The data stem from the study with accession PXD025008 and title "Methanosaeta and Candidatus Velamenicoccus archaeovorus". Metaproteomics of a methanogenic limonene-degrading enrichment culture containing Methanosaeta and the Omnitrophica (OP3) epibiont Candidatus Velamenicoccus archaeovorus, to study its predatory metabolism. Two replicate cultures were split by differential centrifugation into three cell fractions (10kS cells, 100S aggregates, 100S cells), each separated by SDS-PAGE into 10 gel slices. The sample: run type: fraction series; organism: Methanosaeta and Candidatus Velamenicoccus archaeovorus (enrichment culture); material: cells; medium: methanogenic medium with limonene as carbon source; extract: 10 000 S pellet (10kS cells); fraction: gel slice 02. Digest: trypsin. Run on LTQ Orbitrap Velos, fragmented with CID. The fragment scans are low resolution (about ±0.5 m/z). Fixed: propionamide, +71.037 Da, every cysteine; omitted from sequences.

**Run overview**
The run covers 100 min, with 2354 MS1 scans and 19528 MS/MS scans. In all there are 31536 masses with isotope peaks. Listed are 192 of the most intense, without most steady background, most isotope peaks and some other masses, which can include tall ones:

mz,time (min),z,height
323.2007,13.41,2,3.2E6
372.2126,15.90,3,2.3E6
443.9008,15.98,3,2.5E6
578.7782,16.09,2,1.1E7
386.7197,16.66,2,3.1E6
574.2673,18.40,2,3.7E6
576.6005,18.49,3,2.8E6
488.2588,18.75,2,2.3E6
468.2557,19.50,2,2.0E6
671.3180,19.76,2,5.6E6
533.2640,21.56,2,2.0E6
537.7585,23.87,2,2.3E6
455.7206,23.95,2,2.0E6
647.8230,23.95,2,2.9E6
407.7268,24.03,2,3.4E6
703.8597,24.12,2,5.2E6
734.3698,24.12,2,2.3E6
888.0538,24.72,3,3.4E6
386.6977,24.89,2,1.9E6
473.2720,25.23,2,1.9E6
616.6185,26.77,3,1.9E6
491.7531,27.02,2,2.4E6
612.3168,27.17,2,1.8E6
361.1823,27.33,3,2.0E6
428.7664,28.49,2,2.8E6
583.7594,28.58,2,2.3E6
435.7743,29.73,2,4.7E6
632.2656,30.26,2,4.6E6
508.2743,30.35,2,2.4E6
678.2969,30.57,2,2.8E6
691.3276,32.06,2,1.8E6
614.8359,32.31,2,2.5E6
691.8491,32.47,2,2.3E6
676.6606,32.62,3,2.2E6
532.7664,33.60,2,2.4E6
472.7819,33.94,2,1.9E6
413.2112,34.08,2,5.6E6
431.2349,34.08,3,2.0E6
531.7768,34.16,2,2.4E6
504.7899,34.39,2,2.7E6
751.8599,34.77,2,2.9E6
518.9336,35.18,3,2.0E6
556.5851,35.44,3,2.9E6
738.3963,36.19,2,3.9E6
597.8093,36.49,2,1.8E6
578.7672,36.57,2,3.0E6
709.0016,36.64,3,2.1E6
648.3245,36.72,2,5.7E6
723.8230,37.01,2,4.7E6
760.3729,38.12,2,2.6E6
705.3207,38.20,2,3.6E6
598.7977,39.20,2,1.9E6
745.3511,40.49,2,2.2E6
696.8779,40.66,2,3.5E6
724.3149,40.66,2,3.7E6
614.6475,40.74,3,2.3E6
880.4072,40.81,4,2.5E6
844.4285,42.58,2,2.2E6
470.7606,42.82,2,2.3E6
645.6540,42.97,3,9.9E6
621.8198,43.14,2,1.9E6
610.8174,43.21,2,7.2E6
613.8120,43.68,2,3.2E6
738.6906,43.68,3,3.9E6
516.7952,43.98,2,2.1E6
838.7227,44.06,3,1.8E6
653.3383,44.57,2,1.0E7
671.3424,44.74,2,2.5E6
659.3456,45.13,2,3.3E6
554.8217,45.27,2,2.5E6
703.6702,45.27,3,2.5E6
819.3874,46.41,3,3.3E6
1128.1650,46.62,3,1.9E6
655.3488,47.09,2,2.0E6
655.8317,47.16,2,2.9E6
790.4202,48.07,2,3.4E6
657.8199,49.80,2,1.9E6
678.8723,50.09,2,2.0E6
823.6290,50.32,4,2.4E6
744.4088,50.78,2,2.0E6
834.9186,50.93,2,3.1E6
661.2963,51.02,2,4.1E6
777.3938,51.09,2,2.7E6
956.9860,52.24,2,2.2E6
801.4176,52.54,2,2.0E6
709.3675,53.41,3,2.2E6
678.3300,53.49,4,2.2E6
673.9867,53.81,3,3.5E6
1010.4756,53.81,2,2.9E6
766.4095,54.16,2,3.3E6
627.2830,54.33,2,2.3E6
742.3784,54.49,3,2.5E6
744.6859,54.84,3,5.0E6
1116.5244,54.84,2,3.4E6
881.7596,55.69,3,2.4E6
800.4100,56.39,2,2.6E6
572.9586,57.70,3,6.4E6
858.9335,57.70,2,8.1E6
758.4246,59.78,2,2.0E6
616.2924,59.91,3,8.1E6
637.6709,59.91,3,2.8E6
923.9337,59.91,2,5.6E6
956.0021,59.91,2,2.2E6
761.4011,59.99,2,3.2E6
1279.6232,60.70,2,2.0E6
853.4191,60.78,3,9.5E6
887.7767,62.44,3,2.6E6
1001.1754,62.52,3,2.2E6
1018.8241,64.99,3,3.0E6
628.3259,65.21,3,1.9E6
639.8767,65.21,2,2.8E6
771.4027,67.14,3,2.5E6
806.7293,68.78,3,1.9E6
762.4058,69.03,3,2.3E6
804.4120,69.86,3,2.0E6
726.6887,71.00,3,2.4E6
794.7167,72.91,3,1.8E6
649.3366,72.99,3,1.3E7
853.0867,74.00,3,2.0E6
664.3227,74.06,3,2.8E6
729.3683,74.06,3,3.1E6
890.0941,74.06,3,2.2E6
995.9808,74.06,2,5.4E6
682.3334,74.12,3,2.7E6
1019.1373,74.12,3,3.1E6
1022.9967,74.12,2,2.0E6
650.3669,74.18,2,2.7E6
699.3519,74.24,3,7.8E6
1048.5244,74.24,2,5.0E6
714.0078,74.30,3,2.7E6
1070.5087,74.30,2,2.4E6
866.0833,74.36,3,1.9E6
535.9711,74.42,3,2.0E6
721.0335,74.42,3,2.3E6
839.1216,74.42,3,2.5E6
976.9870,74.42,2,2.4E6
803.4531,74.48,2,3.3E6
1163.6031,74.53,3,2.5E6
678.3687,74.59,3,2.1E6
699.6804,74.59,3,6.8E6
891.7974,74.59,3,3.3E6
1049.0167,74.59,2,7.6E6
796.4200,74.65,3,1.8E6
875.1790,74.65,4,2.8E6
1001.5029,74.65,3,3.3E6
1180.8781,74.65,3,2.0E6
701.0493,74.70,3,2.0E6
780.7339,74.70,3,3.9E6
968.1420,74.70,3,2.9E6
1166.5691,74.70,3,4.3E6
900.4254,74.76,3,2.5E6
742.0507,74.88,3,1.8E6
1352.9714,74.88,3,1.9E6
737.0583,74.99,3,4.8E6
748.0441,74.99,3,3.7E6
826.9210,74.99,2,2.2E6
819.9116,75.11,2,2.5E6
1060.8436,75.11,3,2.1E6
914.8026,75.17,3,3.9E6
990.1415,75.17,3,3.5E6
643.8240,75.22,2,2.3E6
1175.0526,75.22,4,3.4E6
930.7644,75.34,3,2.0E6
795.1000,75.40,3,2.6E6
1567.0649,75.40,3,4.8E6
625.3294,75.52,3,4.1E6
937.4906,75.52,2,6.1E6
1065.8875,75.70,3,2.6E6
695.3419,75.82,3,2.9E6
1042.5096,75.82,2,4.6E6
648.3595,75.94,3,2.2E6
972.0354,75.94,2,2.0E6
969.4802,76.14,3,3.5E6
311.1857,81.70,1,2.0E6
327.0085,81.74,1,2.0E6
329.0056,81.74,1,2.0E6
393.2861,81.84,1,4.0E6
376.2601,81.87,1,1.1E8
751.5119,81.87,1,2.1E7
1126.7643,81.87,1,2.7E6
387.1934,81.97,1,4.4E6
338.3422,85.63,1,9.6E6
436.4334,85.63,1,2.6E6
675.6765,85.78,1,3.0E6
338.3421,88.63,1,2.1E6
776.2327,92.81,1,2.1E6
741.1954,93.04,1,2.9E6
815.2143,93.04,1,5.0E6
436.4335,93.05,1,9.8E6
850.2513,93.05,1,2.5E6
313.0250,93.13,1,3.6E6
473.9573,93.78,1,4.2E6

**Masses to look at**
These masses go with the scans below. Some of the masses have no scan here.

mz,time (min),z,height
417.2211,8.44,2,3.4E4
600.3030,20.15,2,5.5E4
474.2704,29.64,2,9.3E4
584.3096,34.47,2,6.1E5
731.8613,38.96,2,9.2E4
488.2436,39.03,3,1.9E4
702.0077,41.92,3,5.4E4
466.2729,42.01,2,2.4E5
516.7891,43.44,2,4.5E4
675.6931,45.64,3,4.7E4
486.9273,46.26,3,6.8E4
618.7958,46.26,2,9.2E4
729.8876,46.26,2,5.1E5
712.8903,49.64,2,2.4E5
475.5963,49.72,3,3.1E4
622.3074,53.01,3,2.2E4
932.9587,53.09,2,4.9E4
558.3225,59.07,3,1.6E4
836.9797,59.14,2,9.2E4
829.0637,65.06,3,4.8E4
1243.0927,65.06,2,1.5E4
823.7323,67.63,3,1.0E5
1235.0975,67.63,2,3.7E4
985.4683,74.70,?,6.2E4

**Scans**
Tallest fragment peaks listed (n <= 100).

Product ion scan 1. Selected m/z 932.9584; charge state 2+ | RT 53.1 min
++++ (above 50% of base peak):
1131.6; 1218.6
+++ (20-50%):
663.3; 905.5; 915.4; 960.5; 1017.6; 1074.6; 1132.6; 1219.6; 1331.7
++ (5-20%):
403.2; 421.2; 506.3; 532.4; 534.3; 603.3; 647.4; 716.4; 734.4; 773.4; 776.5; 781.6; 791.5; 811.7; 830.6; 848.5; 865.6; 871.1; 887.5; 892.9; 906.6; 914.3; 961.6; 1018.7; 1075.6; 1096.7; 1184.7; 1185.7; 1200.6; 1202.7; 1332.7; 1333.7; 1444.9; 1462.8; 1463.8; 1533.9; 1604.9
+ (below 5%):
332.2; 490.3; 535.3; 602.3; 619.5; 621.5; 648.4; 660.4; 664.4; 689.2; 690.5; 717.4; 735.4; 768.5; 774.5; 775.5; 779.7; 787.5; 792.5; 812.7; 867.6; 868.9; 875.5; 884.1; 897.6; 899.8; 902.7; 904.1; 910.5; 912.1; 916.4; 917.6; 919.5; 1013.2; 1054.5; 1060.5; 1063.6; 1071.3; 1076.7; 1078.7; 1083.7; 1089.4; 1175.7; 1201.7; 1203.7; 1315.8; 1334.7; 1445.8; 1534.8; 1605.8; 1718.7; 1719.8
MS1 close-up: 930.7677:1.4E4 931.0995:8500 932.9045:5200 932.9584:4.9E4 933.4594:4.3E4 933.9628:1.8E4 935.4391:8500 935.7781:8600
What it could be:
* AGYEIISGGGPSIMEAANK [0.99]
Assigned peaks: 332.2 -> y3+, 403.2 -> b4-H2O+ or y4+, 421.2 -> b4+, 506.3 -> a5+, 532.4 -> y5+, 534.3 -> b5+, 535.3 -> b5+ isotope, 619.5 -> a6+, 647.4 -> b6+, 648.4 -> b6+ isotope, 663.3 -> y6+, 664.4 -> y6+ isotope, 716.4 -> b7-H2O+, 734.4 -> b7+, 735.4 -> b7+ isotope, 773.4 -> b8-H2O+, 776.5 -> y7+, 787.5 -> y16++, 791.5 -> b8+, 848.5 -> b9+, 887.5 -> b10-H2O+, 897.6 -> y18++, 905.5 -> b10+, 906.6 -> b10+ isotope, 960.5 -> y9+, 961.6 -> y9+ isotope, 1017.6 -> y10+, 1018.7 -> y10+ isotope, 1074.6 -> y11+, 1075.6 -> y11+ isotope, 1131.6 -> y12+, 1132.6 -> y12+ isotope, 1184.7 -> b13-H2O+, 1185.7 -> b13-H2O+ isotope, 1200.6 -> y13-H2O+, 1202.7 -> b13+, 1203.7 -> b13+ isotope, 1218.6 -> y13+, 1219.6 -> y13+ isotope, 1331.7 -> y14+, 1332.7 -> y14+ isotope, 1333.7 -> b14+, 1334.7 -> b14+ isotope, 1462.8 -> b15+, 1463.8 -> b15+ isotope, 1533.9 -> b16+, 1534.8 -> b16+ isotope, 1604.9 -> b17+, 1605.8 -> b17+ isotope, 1719.8 -> y17-NH3+

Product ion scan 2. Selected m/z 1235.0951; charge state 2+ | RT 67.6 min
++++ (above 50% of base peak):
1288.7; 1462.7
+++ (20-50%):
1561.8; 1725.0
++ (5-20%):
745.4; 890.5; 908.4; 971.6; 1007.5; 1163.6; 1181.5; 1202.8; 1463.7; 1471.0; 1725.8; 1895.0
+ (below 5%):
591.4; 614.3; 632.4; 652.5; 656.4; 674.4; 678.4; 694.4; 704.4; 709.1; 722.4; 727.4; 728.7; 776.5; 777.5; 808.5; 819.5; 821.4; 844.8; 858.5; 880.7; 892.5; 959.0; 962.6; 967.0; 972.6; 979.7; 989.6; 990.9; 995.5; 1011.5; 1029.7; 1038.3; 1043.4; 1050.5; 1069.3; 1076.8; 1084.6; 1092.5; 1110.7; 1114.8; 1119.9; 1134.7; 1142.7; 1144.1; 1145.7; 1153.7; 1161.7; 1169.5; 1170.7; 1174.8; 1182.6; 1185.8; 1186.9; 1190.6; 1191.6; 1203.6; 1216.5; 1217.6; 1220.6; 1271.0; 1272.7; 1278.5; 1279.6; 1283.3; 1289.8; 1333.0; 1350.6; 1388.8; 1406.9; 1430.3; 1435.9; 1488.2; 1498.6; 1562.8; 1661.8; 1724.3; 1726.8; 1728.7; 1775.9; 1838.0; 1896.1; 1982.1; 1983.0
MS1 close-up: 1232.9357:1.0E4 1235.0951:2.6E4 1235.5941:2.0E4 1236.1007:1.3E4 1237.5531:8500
What it could be:
* MVADASGIYVCPGYYNSSIFLK [0.99]
Assigned peaks: 727.4 -> b8-H2O+, 745.4 -> b8+, 808.5 -> y7+, 890.5 -> b9-H2O+, 908.4 -> b9+, 971.6 -> y8+, 972.6 -> y8+ isotope, 989.6 -> b10-H2O+, 1007.5 -> b10+, 1134.7 -> y9+, 1163.6 -> b11-H2O+, 1181.5 -> b11+, 1182.6 -> b11+ isotope, 1191.6 -> y10+, 1288.7 -> y11+, 1289.8 -> y11+ isotope, 1462.7 -> y12+, 1463.7 -> y12+ isotope, 1498.6 -> b14+, 1561.8 -> y13+, 1562.8 -> y13+ isotope, 1725.0 -> y14+, 1725.8 -> y14+ isotope, 1838.0 -> y15+, 1895.0 -> y16+, 1896.1 -> y16+ isotope

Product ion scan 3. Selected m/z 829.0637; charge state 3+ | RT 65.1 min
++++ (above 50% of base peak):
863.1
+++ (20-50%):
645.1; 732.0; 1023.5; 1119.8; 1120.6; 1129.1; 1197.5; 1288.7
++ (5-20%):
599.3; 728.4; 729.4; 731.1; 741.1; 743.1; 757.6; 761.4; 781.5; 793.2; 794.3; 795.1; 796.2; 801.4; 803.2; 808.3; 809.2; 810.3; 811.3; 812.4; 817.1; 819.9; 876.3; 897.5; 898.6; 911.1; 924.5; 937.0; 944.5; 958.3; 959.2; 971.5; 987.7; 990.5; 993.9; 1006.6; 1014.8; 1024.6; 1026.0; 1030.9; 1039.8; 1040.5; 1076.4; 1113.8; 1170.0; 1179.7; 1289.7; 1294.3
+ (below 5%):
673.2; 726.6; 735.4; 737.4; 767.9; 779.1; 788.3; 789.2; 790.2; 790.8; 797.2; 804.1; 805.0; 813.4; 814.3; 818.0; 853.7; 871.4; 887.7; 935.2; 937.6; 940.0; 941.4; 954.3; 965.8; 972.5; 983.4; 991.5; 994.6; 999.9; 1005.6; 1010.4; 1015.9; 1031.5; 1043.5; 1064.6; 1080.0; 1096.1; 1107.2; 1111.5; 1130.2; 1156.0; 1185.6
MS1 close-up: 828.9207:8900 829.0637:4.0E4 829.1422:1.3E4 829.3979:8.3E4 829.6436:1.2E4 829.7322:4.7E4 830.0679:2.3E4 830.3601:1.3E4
Compared with scan 2, the neutral mass is about 15.99 Da heavier. Recurring here: that scan's y7+, y8+ and y11+. Shifted by that mass: that scan's b8+ to 761.4, b9+ to 924.5, b10+ to 1023.5, b11+ to 1197.5.
What it could be:
* M[Oxidation]VADASGIYVCPGYYNSSIFLK [0.90]
Assigned peaks: 645.1 -> y11++, 732.0 -> y12++, 761.4 -> b8+, 808.3 -> y7+, 809.2 -> y7+ isotope, 863.1 -> y14++, 924.5 -> b9+, 971.5 -> y8+, 972.5 -> y8+ isotope, 1023.5 -> b10+, 1024.6 -> b10+ isotope, 1113.8 -> b20++, 1119.8 -> y20++, 1170.0 -> b21++ or y21++, 1197.5 -> b11+, 1288.7 -> y11+, 1289.7 -> y11+ isotope

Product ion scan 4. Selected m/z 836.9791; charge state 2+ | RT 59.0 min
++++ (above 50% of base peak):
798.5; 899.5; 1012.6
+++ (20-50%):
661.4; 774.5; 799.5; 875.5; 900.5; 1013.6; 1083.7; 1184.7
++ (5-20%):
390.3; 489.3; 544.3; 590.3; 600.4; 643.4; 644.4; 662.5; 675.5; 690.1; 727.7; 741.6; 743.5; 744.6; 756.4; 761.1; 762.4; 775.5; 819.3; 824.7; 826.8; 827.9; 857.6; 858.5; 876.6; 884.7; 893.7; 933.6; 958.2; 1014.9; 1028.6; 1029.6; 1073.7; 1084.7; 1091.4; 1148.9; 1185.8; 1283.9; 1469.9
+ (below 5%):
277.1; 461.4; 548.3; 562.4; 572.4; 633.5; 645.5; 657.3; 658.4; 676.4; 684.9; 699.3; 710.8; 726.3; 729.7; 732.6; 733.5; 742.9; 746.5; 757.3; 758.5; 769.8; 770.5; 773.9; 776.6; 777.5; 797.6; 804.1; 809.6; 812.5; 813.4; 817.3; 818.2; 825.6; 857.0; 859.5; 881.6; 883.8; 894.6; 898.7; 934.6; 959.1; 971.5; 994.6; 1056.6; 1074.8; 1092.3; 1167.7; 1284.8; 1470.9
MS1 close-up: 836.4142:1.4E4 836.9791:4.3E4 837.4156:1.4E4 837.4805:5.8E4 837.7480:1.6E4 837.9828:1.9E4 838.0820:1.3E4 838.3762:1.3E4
What it could be:
* YILVTAITPTPLGEGK [0.99]
Assigned peaks: 461.4 -> a4+, 489.3 -> b4+, 562.4 -> a5+, 572.4 -> b5-H2O+, 600.4 -> y6+, 643.4 -> b6-H2O+, 644.4 -> b6-NH3+, 645.5 -> b6-NH3+ isotope, 661.4 -> b6+, 662.5 -> b6+ isotope, 756.4 -> b7-H2O+, 757.3 -> b7-H2O+ isotope, 774.5 -> b7+, 775.5 -> b7+ isotope, 798.5 -> y8+, 799.5 -> y8+ isotope, 857.6 -> b8-H2O+, 875.5 -> b8+, 876.6 -> b8+ isotope, 881.6 -> y9-H2O+, 899.5 -> y9+, 900.5 -> y9+ isotope, 994.6 -> y10-H2O+, 1012.6 -> y10+, 1013.6 -> y10+ isotope, 1073.7 -> b10+, 1074.8 -> b10+ isotope, 1083.7 -> y11+, 1084.7 -> y11+ isotope, 1167.7 -> y12-NH3+, 1184.7 -> y12+, 1185.8 -> y12+ isotope, 1283.9 -> b12+ or y13+, 1469.9 -> b14+, 1470.9 -> b14+ isotope

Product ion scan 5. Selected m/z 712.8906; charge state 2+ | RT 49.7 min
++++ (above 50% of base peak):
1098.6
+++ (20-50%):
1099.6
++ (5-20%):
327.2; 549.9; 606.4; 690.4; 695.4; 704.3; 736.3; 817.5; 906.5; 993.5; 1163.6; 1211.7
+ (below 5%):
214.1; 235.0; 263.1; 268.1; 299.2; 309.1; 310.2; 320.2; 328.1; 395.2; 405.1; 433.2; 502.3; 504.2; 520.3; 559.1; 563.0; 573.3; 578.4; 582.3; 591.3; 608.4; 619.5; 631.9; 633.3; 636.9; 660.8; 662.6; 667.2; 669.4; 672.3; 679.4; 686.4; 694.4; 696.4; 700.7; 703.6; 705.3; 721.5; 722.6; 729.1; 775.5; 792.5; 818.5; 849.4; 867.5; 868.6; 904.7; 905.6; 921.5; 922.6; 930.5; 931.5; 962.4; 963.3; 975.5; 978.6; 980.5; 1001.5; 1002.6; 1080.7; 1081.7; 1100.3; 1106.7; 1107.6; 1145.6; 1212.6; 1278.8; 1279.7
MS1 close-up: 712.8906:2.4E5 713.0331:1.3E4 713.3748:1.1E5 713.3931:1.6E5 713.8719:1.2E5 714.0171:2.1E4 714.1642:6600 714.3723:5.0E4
What it could be:
* NVIPALIAEGQGDK [0.99]
Assigned peaks: 214.1 -> b2+, 327.2 -> b3+, 504.2 -> y5+, 549.9 -> y11++, 606.4 -> y12++, 608.4 -> b6+, 633.3 -> y6+, 704.3 -> y7+, 705.3 -> y7+ isotope, 775.5 -> b8-NH3+, 792.5 -> b8+, 817.5 -> y8+, 818.5 -> y8+ isotope, 921.5 -> b9+, 922.6 -> b9+ isotope, 1081.7 -> y11-NH3+, 1098.6 -> y11+, 1099.6 -> y11+ isotope, 1106.7 -> b11+, 1107.6 -> b11+ isotope, 1163.6 -> b12+, 1211.7 -> y12+, 1212.6 -> y12+ isotope

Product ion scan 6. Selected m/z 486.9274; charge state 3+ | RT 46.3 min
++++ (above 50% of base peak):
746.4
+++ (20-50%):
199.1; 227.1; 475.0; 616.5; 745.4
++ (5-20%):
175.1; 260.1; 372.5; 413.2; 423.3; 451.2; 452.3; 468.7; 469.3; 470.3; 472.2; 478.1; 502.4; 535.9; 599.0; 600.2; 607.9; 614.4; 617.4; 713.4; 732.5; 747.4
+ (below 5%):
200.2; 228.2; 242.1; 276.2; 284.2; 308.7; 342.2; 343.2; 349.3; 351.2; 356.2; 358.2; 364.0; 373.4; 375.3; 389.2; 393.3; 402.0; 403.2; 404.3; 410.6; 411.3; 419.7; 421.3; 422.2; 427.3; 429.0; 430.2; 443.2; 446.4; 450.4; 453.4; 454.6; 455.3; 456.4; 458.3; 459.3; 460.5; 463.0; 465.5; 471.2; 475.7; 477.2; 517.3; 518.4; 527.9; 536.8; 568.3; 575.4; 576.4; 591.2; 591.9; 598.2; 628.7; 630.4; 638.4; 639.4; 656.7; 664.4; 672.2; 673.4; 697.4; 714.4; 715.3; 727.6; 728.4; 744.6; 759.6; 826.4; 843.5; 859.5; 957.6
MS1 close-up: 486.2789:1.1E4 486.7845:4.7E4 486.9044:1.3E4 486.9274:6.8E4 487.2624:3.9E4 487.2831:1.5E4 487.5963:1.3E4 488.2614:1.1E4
What it could be:
* LLEEETQNLEIK [0.99]
Assigned peaks: 199.1 -> a2+, 227.1 -> b2+, 260.1 -> y2+, 356.2 -> b3+, 389.2 -> y3+, 413.2 -> b7-H2O++, 423.3 -> y7++, 502.4 -> y4+, 607.9 -> y10-H2O++, 614.4 -> b5+, 616.5 -> y5+, 617.4 -> y5+ isotope, 843.5 -> b7+

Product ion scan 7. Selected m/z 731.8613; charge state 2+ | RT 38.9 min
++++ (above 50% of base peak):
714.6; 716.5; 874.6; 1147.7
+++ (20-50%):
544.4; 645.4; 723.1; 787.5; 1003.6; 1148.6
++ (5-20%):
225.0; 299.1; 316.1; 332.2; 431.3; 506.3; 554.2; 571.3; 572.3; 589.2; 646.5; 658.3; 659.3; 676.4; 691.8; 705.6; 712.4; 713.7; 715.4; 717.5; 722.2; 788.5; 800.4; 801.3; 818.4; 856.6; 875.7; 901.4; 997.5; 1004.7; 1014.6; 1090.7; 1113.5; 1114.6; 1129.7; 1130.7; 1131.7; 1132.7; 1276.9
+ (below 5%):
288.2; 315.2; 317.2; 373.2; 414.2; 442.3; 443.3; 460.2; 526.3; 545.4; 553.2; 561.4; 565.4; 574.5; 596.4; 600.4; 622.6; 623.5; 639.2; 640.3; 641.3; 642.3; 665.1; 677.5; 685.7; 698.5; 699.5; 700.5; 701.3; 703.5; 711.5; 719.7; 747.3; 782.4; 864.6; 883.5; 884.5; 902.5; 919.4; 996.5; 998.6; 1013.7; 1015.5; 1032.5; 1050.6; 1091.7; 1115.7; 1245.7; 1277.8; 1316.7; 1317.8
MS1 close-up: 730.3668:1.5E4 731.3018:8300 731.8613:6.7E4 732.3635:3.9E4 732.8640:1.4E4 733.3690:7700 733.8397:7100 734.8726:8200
What it could be:
* WEGSESAATLVNAK [0.99]
Assigned peaks: 288.2 -> a2+, 315.2 -> y3-NH3+, 316.1 -> b2+, 332.2 -> y3+, 373.2 -> b3+, 431.3 -> y4+, 442.3 -> b4-H2O+, 460.2 -> b4+, 544.4 -> y5+, 545.4 -> y5+ isotope, 561.4 -> a5+, 571.3 -> b5-H2O+, 589.2 -> b5+, 645.4 -> y6+, 646.5 -> y6+ isotope, 658.3 -> b6-H2O+, 676.4 -> b6+, 677.5 -> b6+ isotope, 698.5 -> y7-H2O+, 716.5 -> y7+, 717.5 -> y7+ isotope, 723.1 -> parent-H2O++, 747.3 -> b7+, 787.5 -> y8+, 788.5 -> y8+ isotope, 800.4 -> b8-H2O+, 818.4 -> b8+, 856.6 -> y9-H2O+, 874.6 -> y9+, 875.7 -> y9+ isotope, 901.4 -> b9-H2O+, 902.5 -> b9-H2O+ isotope, 919.4 -> b9+, 1003.6 -> y10+, 1004.7 -> y10+ isotope, 1014.6 -> b10-H2O+, 1015.5 -> b10-H2O+ isotope, 1032.5 -> b10+, 1090.7 -> y11+, 1091.7 -> y11+ isotope, 1113.5 -> b11-H2O+, 1129.7 -> y12-H2O+, 1131.7 -> b11+, 1132.7 -> b11+ isotope, 1147.7 -> y12+, 1148.6 -> y12+ isotope, 1245.7 -> b12+, 1316.7 -> b13+

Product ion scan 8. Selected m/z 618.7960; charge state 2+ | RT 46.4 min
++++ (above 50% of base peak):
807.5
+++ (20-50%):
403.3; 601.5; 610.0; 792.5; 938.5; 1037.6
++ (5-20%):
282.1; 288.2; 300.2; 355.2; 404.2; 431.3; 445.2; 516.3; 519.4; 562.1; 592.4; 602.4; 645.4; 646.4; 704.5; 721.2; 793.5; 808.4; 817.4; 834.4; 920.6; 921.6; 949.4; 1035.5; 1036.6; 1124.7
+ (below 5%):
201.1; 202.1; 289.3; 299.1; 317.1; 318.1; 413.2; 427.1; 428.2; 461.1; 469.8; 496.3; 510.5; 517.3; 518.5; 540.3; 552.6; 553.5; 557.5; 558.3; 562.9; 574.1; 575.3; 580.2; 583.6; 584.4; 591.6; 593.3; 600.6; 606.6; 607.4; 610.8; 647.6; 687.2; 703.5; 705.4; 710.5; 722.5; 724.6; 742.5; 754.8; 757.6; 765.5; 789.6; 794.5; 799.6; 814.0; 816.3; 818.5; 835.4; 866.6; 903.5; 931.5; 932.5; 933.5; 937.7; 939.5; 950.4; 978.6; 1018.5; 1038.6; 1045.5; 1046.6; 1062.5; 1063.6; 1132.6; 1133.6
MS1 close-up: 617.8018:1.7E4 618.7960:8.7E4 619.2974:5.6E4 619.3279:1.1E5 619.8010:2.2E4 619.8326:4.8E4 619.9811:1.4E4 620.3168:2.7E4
What it could be:
* NSDQFELDIR [0.99]
Assigned peaks: 202.1 -> b2+, 288.2 -> y2+, 300.2 -> b3-NH3+, 317.1 -> b3+, 403.3 -> y3+, 427.1 -> b4-H2O+, 428.2 -> b4-NH3+, 445.2 -> b4+, 516.3 -> y4+, 517.3 -> y4+ isotope, 562.1 -> y9++, 575.3 -> b5-NH3+, 592.4 -> b5+, 593.3 -> b5+ isotope, 610.0 -> parent-H2O++, 645.4 -> y5+, 646.4 -> y5+ isotope, 792.5 -> y6+, 793.5 -> y6+ isotope, 817.4 -> b7-NH3+, 818.5 -> b7-NH3+ isotope, 834.4 -> b7+, 835.4 -> b7+ isotope, 920.6 -> y7+, 921.6 -> y7+ isotope, 931.5 -> b8-H2O+, 932.5 -> b8-NH3+, 933.5 -> b8-NH3+ isotope, 949.4 -> b8+, 950.4 -> b8+ isotope, 1035.5 -> y8+, 1036.6 -> y8+ isotope, 1045.5 -> b9-NH3+, 1046.6 -> b9-NH3+ isotope, 1062.5 -> b9+, 1063.6 -> b9+ isotope

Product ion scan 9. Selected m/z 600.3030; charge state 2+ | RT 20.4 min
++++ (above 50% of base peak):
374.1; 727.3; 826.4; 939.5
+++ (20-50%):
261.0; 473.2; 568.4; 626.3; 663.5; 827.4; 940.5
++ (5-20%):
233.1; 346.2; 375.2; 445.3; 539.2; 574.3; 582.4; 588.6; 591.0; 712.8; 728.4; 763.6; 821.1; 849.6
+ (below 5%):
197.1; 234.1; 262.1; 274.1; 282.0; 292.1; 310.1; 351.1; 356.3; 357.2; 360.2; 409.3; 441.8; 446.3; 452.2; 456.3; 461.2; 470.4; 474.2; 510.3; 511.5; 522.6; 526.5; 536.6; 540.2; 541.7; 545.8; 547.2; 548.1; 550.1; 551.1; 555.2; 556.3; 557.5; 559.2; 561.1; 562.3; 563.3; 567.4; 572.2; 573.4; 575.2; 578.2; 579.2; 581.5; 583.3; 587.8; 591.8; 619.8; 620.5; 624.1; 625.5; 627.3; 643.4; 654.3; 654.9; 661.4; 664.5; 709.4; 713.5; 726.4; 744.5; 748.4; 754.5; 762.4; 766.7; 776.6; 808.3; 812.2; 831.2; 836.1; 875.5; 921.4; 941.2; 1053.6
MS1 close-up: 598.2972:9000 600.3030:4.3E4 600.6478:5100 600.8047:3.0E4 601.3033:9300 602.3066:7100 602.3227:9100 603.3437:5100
What it could be:
* M[Oxidation]IIVTSSTGM[Oxidation]K [0.99]
Assigned peaks: 233.1 -> a2+, 261.0 -> b2+, 346.2 -> a3+, 351.1 -> y3+, 374.1 -> b3+, 375.2 -> b3+ isotope, 445.3 -> a4+, 452.2 -> y4+, 473.2 -> b4+, 474.2 -> b4+ isotope, 539.2 -> y5+, 540.2 -> y5+ isotope, 556.3 -> b5-H2O+, 557.5 -> b5-H2O+ isotope, 574.3 -> b5+, 575.2 -> b5+ isotope, 626.3 -> y6+, 627.3 -> y6+ isotope, 643.4 -> b6-H2O+, 727.3 -> y7+, 728.4 -> y7+ isotope, 748.4 -> b7+, 826.4 -> y8+, 827.4 -> y8+ isotope, 939.5 -> y9+, 940.5 -> y9+ isotope, 1053.6 -> b10+

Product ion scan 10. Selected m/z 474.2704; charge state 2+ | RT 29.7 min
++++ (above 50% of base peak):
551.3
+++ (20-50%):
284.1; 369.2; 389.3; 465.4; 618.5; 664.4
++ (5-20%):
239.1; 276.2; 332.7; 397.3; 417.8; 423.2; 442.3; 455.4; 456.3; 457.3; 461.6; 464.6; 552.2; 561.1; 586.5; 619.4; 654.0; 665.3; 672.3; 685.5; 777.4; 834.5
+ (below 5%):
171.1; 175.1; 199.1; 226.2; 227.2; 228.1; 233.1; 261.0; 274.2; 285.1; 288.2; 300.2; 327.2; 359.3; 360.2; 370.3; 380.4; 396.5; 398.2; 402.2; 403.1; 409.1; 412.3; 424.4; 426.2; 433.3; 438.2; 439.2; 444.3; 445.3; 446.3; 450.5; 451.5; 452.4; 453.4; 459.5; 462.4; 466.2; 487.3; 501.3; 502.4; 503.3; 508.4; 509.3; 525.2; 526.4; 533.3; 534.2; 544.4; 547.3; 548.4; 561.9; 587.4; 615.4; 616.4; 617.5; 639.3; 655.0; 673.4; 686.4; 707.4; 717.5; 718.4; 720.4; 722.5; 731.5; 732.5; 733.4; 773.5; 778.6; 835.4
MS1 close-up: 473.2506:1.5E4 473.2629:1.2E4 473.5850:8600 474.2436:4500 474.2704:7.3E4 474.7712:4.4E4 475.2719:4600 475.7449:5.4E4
What it could be:
* LGLIQM[Oxidation]TR [0.99]
Assigned peaks: 171.1 -> b2+, 175.1 -> y1+, 276.2 -> y2+, 284.1 -> b3+, 369.2 -> a4+, 389.3 -> y6++, 397.3 -> b4+, 398.2 -> b4+ isotope, 417.8 -> y7++, 423.2 -> y3+, 465.4 -> parent-H2O++, 533.3 -> y4-H2O+, 551.3 -> y4+, 552.2 -> y4+ isotope, 664.4 -> y5+, 665.3 -> y5+ isotope, 672.3 -> b6+, 673.4 -> b6+ isotope, 777.4 -> y6+, 778.6 -> y6+ isotope, 834.5 -> y7+, 835.4 -> y7+ isotope

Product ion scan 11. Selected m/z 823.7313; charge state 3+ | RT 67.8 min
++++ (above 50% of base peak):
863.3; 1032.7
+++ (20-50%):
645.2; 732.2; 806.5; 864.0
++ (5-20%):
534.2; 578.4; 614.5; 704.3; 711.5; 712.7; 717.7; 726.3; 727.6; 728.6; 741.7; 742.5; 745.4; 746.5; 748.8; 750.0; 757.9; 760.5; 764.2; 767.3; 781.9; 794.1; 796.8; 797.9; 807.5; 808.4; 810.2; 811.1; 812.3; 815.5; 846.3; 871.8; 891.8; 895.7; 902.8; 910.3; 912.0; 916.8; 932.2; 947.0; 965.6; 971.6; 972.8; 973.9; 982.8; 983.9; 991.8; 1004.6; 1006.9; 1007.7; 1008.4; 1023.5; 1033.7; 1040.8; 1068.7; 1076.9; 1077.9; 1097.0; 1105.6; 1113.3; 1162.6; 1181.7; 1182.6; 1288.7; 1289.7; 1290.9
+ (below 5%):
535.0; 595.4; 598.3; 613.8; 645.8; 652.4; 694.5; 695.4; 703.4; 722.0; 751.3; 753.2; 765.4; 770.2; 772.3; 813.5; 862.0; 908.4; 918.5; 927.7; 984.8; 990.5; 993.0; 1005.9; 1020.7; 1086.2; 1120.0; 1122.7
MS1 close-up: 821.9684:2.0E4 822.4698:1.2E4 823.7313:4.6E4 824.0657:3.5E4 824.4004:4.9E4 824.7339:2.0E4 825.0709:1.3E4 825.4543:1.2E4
Same neutral mass as scan 2, at another charge and at about the same time. Recurring here: scan 2's b8+, b10+, b11+, y8+ and y11+.
What it could be:
* MVADASGIYVCPGYYNSSIFLK [0.90]
Assigned peaks: 645.2 -> y11++, 694.5 -> y6+, 732.2 -> y12++, 745.4 -> b8+, 750.0 -> b14++, 781.9 -> y13++, 863.3 -> y14++, 971.6 -> y8+, 1007.7 -> b10+, 1181.7 -> b11+, 1182.6 -> b11+ isotope, 1288.7 -> y11+

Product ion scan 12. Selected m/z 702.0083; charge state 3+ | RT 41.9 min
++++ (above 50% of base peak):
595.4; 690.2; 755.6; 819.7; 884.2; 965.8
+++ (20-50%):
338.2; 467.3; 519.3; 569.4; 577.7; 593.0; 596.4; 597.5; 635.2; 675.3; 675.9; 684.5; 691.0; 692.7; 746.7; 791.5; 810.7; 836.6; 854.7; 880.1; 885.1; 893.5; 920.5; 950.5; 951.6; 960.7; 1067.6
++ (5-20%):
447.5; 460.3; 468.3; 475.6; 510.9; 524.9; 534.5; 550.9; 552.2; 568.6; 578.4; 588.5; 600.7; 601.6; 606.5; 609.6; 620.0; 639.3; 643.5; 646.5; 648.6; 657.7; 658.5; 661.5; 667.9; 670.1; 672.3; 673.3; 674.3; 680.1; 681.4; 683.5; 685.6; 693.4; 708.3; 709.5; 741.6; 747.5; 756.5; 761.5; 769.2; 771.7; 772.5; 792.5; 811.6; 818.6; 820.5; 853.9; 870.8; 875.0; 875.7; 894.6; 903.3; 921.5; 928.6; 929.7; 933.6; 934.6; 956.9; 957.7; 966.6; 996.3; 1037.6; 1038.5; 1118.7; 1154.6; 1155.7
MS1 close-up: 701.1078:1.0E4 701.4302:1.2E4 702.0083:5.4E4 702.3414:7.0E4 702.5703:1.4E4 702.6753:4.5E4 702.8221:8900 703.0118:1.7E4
What it could be:
* KGNTAYGVEFSGGQLQEYR [0.99]
Assigned peaks: 338.2 -> y2+, 467.3 -> y3+, 468.3 -> y3+ isotope, 519.3 -> y9++, 534.5 -> b10++, 593.0 -> y10++, 595.4 -> y4+, 596.4 -> y4+ isotope, 606.5 -> b12++, 657.7 -> y11++, 755.6 -> b15++, 791.5 -> b8+, 792.5 -> b8+ isotope, 819.7 -> b16++, 836.6 -> y6+, 884.2 -> b17++, 893.5 -> y7+, 894.6 -> y7+ isotope, 920.5 -> b9+, 921.5 -> b9+ isotope, 950.5 -> y8+, 951.6 -> y8+ isotope, 965.8 -> b18++, 1037.6 -> y9+, 1038.5 -> y9+ isotope, 1067.6 -> b10+, 1154.6 -> b11+, 1155.7 -> b11+ isotope

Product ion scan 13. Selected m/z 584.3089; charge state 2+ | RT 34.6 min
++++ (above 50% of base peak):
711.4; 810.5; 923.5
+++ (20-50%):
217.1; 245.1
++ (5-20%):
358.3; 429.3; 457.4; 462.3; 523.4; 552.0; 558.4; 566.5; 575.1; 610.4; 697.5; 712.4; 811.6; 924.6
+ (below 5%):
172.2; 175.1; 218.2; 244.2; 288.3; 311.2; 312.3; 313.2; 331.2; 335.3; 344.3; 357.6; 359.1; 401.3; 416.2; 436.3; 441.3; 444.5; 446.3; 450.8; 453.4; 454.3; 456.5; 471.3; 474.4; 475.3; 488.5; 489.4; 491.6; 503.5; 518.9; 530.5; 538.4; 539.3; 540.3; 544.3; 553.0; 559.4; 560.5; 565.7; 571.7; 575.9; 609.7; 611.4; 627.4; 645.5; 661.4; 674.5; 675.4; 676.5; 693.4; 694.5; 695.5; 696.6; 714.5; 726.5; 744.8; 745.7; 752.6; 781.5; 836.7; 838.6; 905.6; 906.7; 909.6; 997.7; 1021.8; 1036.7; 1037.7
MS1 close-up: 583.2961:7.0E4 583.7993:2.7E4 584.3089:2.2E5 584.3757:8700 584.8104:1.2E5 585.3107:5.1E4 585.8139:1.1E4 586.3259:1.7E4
What it could be:
* MIIVTSSTGMK [0.99]
Assigned peaks: 217.1 -> a2+, 245.1 -> b2+, 358.3 -> b3+, 359.1 -> b3+ isotope, 429.3 -> a4+, 436.3 -> y4+, 457.4 -> b4+, 462.3 -> y9++, 518.9 -> y10++, 523.4 -> y5+, 540.3 -> b5-H2O+, 558.4 -> b5+, 559.4 -> b5+ isotope, 575.1 -> parent-H2O++, 610.4 -> y6+, 611.4 -> y6+ isotope, 627.4 -> b6-H2O+, 645.5 -> b6+, 711.4 -> y7+, 712.4 -> y7+ isotope, 810.5 -> y8+, 811.6 -> y8+ isotope, 905.6 -> y9-H2O+, 906.7 -> y9-H2O+ isotope, 923.5 -> y9+, 924.6 -> y9+ isotope, 1036.7 -> y10+, 1037.7 -> y10+ isotope

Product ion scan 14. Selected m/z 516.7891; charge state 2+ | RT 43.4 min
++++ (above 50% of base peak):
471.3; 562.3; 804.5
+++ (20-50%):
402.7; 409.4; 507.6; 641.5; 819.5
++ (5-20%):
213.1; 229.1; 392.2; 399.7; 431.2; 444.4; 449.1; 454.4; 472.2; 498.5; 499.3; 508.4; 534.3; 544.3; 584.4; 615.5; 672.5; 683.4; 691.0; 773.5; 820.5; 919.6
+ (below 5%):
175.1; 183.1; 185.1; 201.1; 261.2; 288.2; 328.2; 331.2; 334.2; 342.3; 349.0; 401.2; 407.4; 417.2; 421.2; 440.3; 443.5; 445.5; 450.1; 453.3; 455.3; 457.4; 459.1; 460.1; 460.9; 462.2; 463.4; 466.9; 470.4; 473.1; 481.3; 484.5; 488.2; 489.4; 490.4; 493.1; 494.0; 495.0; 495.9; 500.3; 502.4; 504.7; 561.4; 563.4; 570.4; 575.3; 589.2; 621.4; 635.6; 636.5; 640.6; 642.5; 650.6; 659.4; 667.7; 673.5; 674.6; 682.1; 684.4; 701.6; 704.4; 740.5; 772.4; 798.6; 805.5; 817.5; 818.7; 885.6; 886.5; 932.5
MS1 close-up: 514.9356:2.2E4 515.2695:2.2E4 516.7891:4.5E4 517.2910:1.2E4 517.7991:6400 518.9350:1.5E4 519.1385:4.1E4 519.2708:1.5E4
What it could be:
* LDYGIPLNK [0.99]
Assigned peaks: 201.1 -> a2+, 229.1 -> b2+, 261.2 -> y2+, 392.2 -> b3+, 402.7 -> y7++, 431.2 -> b4-H2O+, 449.1 -> b4+, 450.1 -> b4+ isotope, 471.3 -> y4+, 472.2 -> y4+ isotope, 507.6 -> parent-H2O++, 534.3 -> a5+, 544.3 -> b5-H2O+, 562.3 -> b5+, 563.4 -> b5+ isotope, 584.4 -> y5+, 641.5 -> y6+, 642.5 -> y6+ isotope, 659.4 -> b6+, 772.4 -> b7+, 804.5 -> y7+, 805.5 -> y7+ isotope, 886.5 -> b8+

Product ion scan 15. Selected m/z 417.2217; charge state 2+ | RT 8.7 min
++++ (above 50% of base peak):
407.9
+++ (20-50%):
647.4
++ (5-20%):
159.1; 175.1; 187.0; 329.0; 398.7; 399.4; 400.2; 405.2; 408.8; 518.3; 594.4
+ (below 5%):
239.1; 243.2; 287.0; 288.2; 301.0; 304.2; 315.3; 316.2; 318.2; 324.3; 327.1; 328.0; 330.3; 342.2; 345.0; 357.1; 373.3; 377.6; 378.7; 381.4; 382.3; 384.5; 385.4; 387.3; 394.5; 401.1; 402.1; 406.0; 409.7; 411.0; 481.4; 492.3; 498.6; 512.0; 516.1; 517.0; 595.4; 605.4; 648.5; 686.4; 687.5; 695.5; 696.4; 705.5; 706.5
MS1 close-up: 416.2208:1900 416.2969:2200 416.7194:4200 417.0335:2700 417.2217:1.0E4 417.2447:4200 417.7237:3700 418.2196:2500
What it could be:
* SVEVTGNK [0.90]
Assigned peaks: 159.1 -> a2+, 187.0 -> b2+, 316.2 -> b3+, 318.2 -> y3+, 407.9 -> parent-H2O++, 516.1 -> b5+, 517.0 -> b5+ isotope, 518.3 -> y5+, 647.4 -> y6+, 648.5 -> y6+ isotope

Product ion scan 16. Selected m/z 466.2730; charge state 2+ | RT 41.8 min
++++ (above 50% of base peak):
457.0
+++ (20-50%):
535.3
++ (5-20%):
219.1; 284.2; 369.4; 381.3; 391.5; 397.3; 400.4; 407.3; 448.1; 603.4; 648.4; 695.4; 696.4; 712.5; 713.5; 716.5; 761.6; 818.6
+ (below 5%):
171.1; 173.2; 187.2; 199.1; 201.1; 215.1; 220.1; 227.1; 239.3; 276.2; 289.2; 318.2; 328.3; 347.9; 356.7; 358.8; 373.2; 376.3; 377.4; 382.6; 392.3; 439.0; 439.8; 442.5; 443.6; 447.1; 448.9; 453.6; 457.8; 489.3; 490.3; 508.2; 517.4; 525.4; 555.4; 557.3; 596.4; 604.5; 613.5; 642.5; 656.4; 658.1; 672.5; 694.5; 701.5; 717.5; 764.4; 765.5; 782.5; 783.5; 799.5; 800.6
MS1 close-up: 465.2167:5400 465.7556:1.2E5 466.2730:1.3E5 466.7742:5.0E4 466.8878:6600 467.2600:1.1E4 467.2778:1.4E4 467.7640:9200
Relative to scan 10, this peptide measures about 15.99 Da lighter. Shared peaks include scan 10's b3+, b4+ and y2+. Moved by the same mass, divided by the ion's charge: scan 10's y3+ to 407.3, y4+ to 535.3, y5+ to 648.4, y6+ to 761.6, y6++ to 381.3.
What it could be:
* LGLIQMTR [0.99]
Assigned peaks: 276.2 -> y2+, 284.2 -> b3+, 369.4 -> a4+, 381.3 -> y6++, 397.3 -> b4+, 407.3 -> y3+, 457.0 -> parent-H2O++, 525.4 -> b5+, 535.3 -> y4+, 648.4 -> y5+, 761.6 -> y6+, 818.6 -> y7+

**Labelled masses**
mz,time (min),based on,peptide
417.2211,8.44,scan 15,SVEVTGNK
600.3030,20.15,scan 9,M[Oxidation]IIVTSSTGM[Oxidation]K
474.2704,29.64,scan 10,LGLIQM[Oxidation]TR
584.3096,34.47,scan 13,MIIVTSSTGMK
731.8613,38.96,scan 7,WEGSESAATLVNAK
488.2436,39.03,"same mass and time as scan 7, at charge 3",WEGSESAATLVNAK
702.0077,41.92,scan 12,KGNTAYGVEFSGGQLQEYR
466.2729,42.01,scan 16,LGLIQMTR
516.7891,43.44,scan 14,LDYGIPLNK
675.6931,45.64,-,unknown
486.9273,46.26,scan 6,LLEEETQNLEIK
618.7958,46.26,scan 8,NSDQFELDIR
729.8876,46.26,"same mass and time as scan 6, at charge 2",LLEEETQNLEIK
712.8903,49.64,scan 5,NVIPALIAEGQGDK
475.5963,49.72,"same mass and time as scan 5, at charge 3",NVIPALIAEGQGDK
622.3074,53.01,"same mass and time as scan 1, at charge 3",AGYEIISGGGPSIMEAANK
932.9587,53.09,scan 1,AGYEIISGGGPSIMEAANK
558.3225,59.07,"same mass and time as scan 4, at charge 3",YILVTAITPTPLGEGK
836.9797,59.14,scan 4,YILVTAITPTPLGEGK
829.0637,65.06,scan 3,M[Oxidation]VADASGIYVCPGYYNSSIFLK
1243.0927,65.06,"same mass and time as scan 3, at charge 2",M[Oxidation]VADASGIYVCPGYYNSSIFLK
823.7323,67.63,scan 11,MVADASGIYVCPGYYNSSIFLK
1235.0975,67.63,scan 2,MVADASGIYVCPGYYNSSIFLK
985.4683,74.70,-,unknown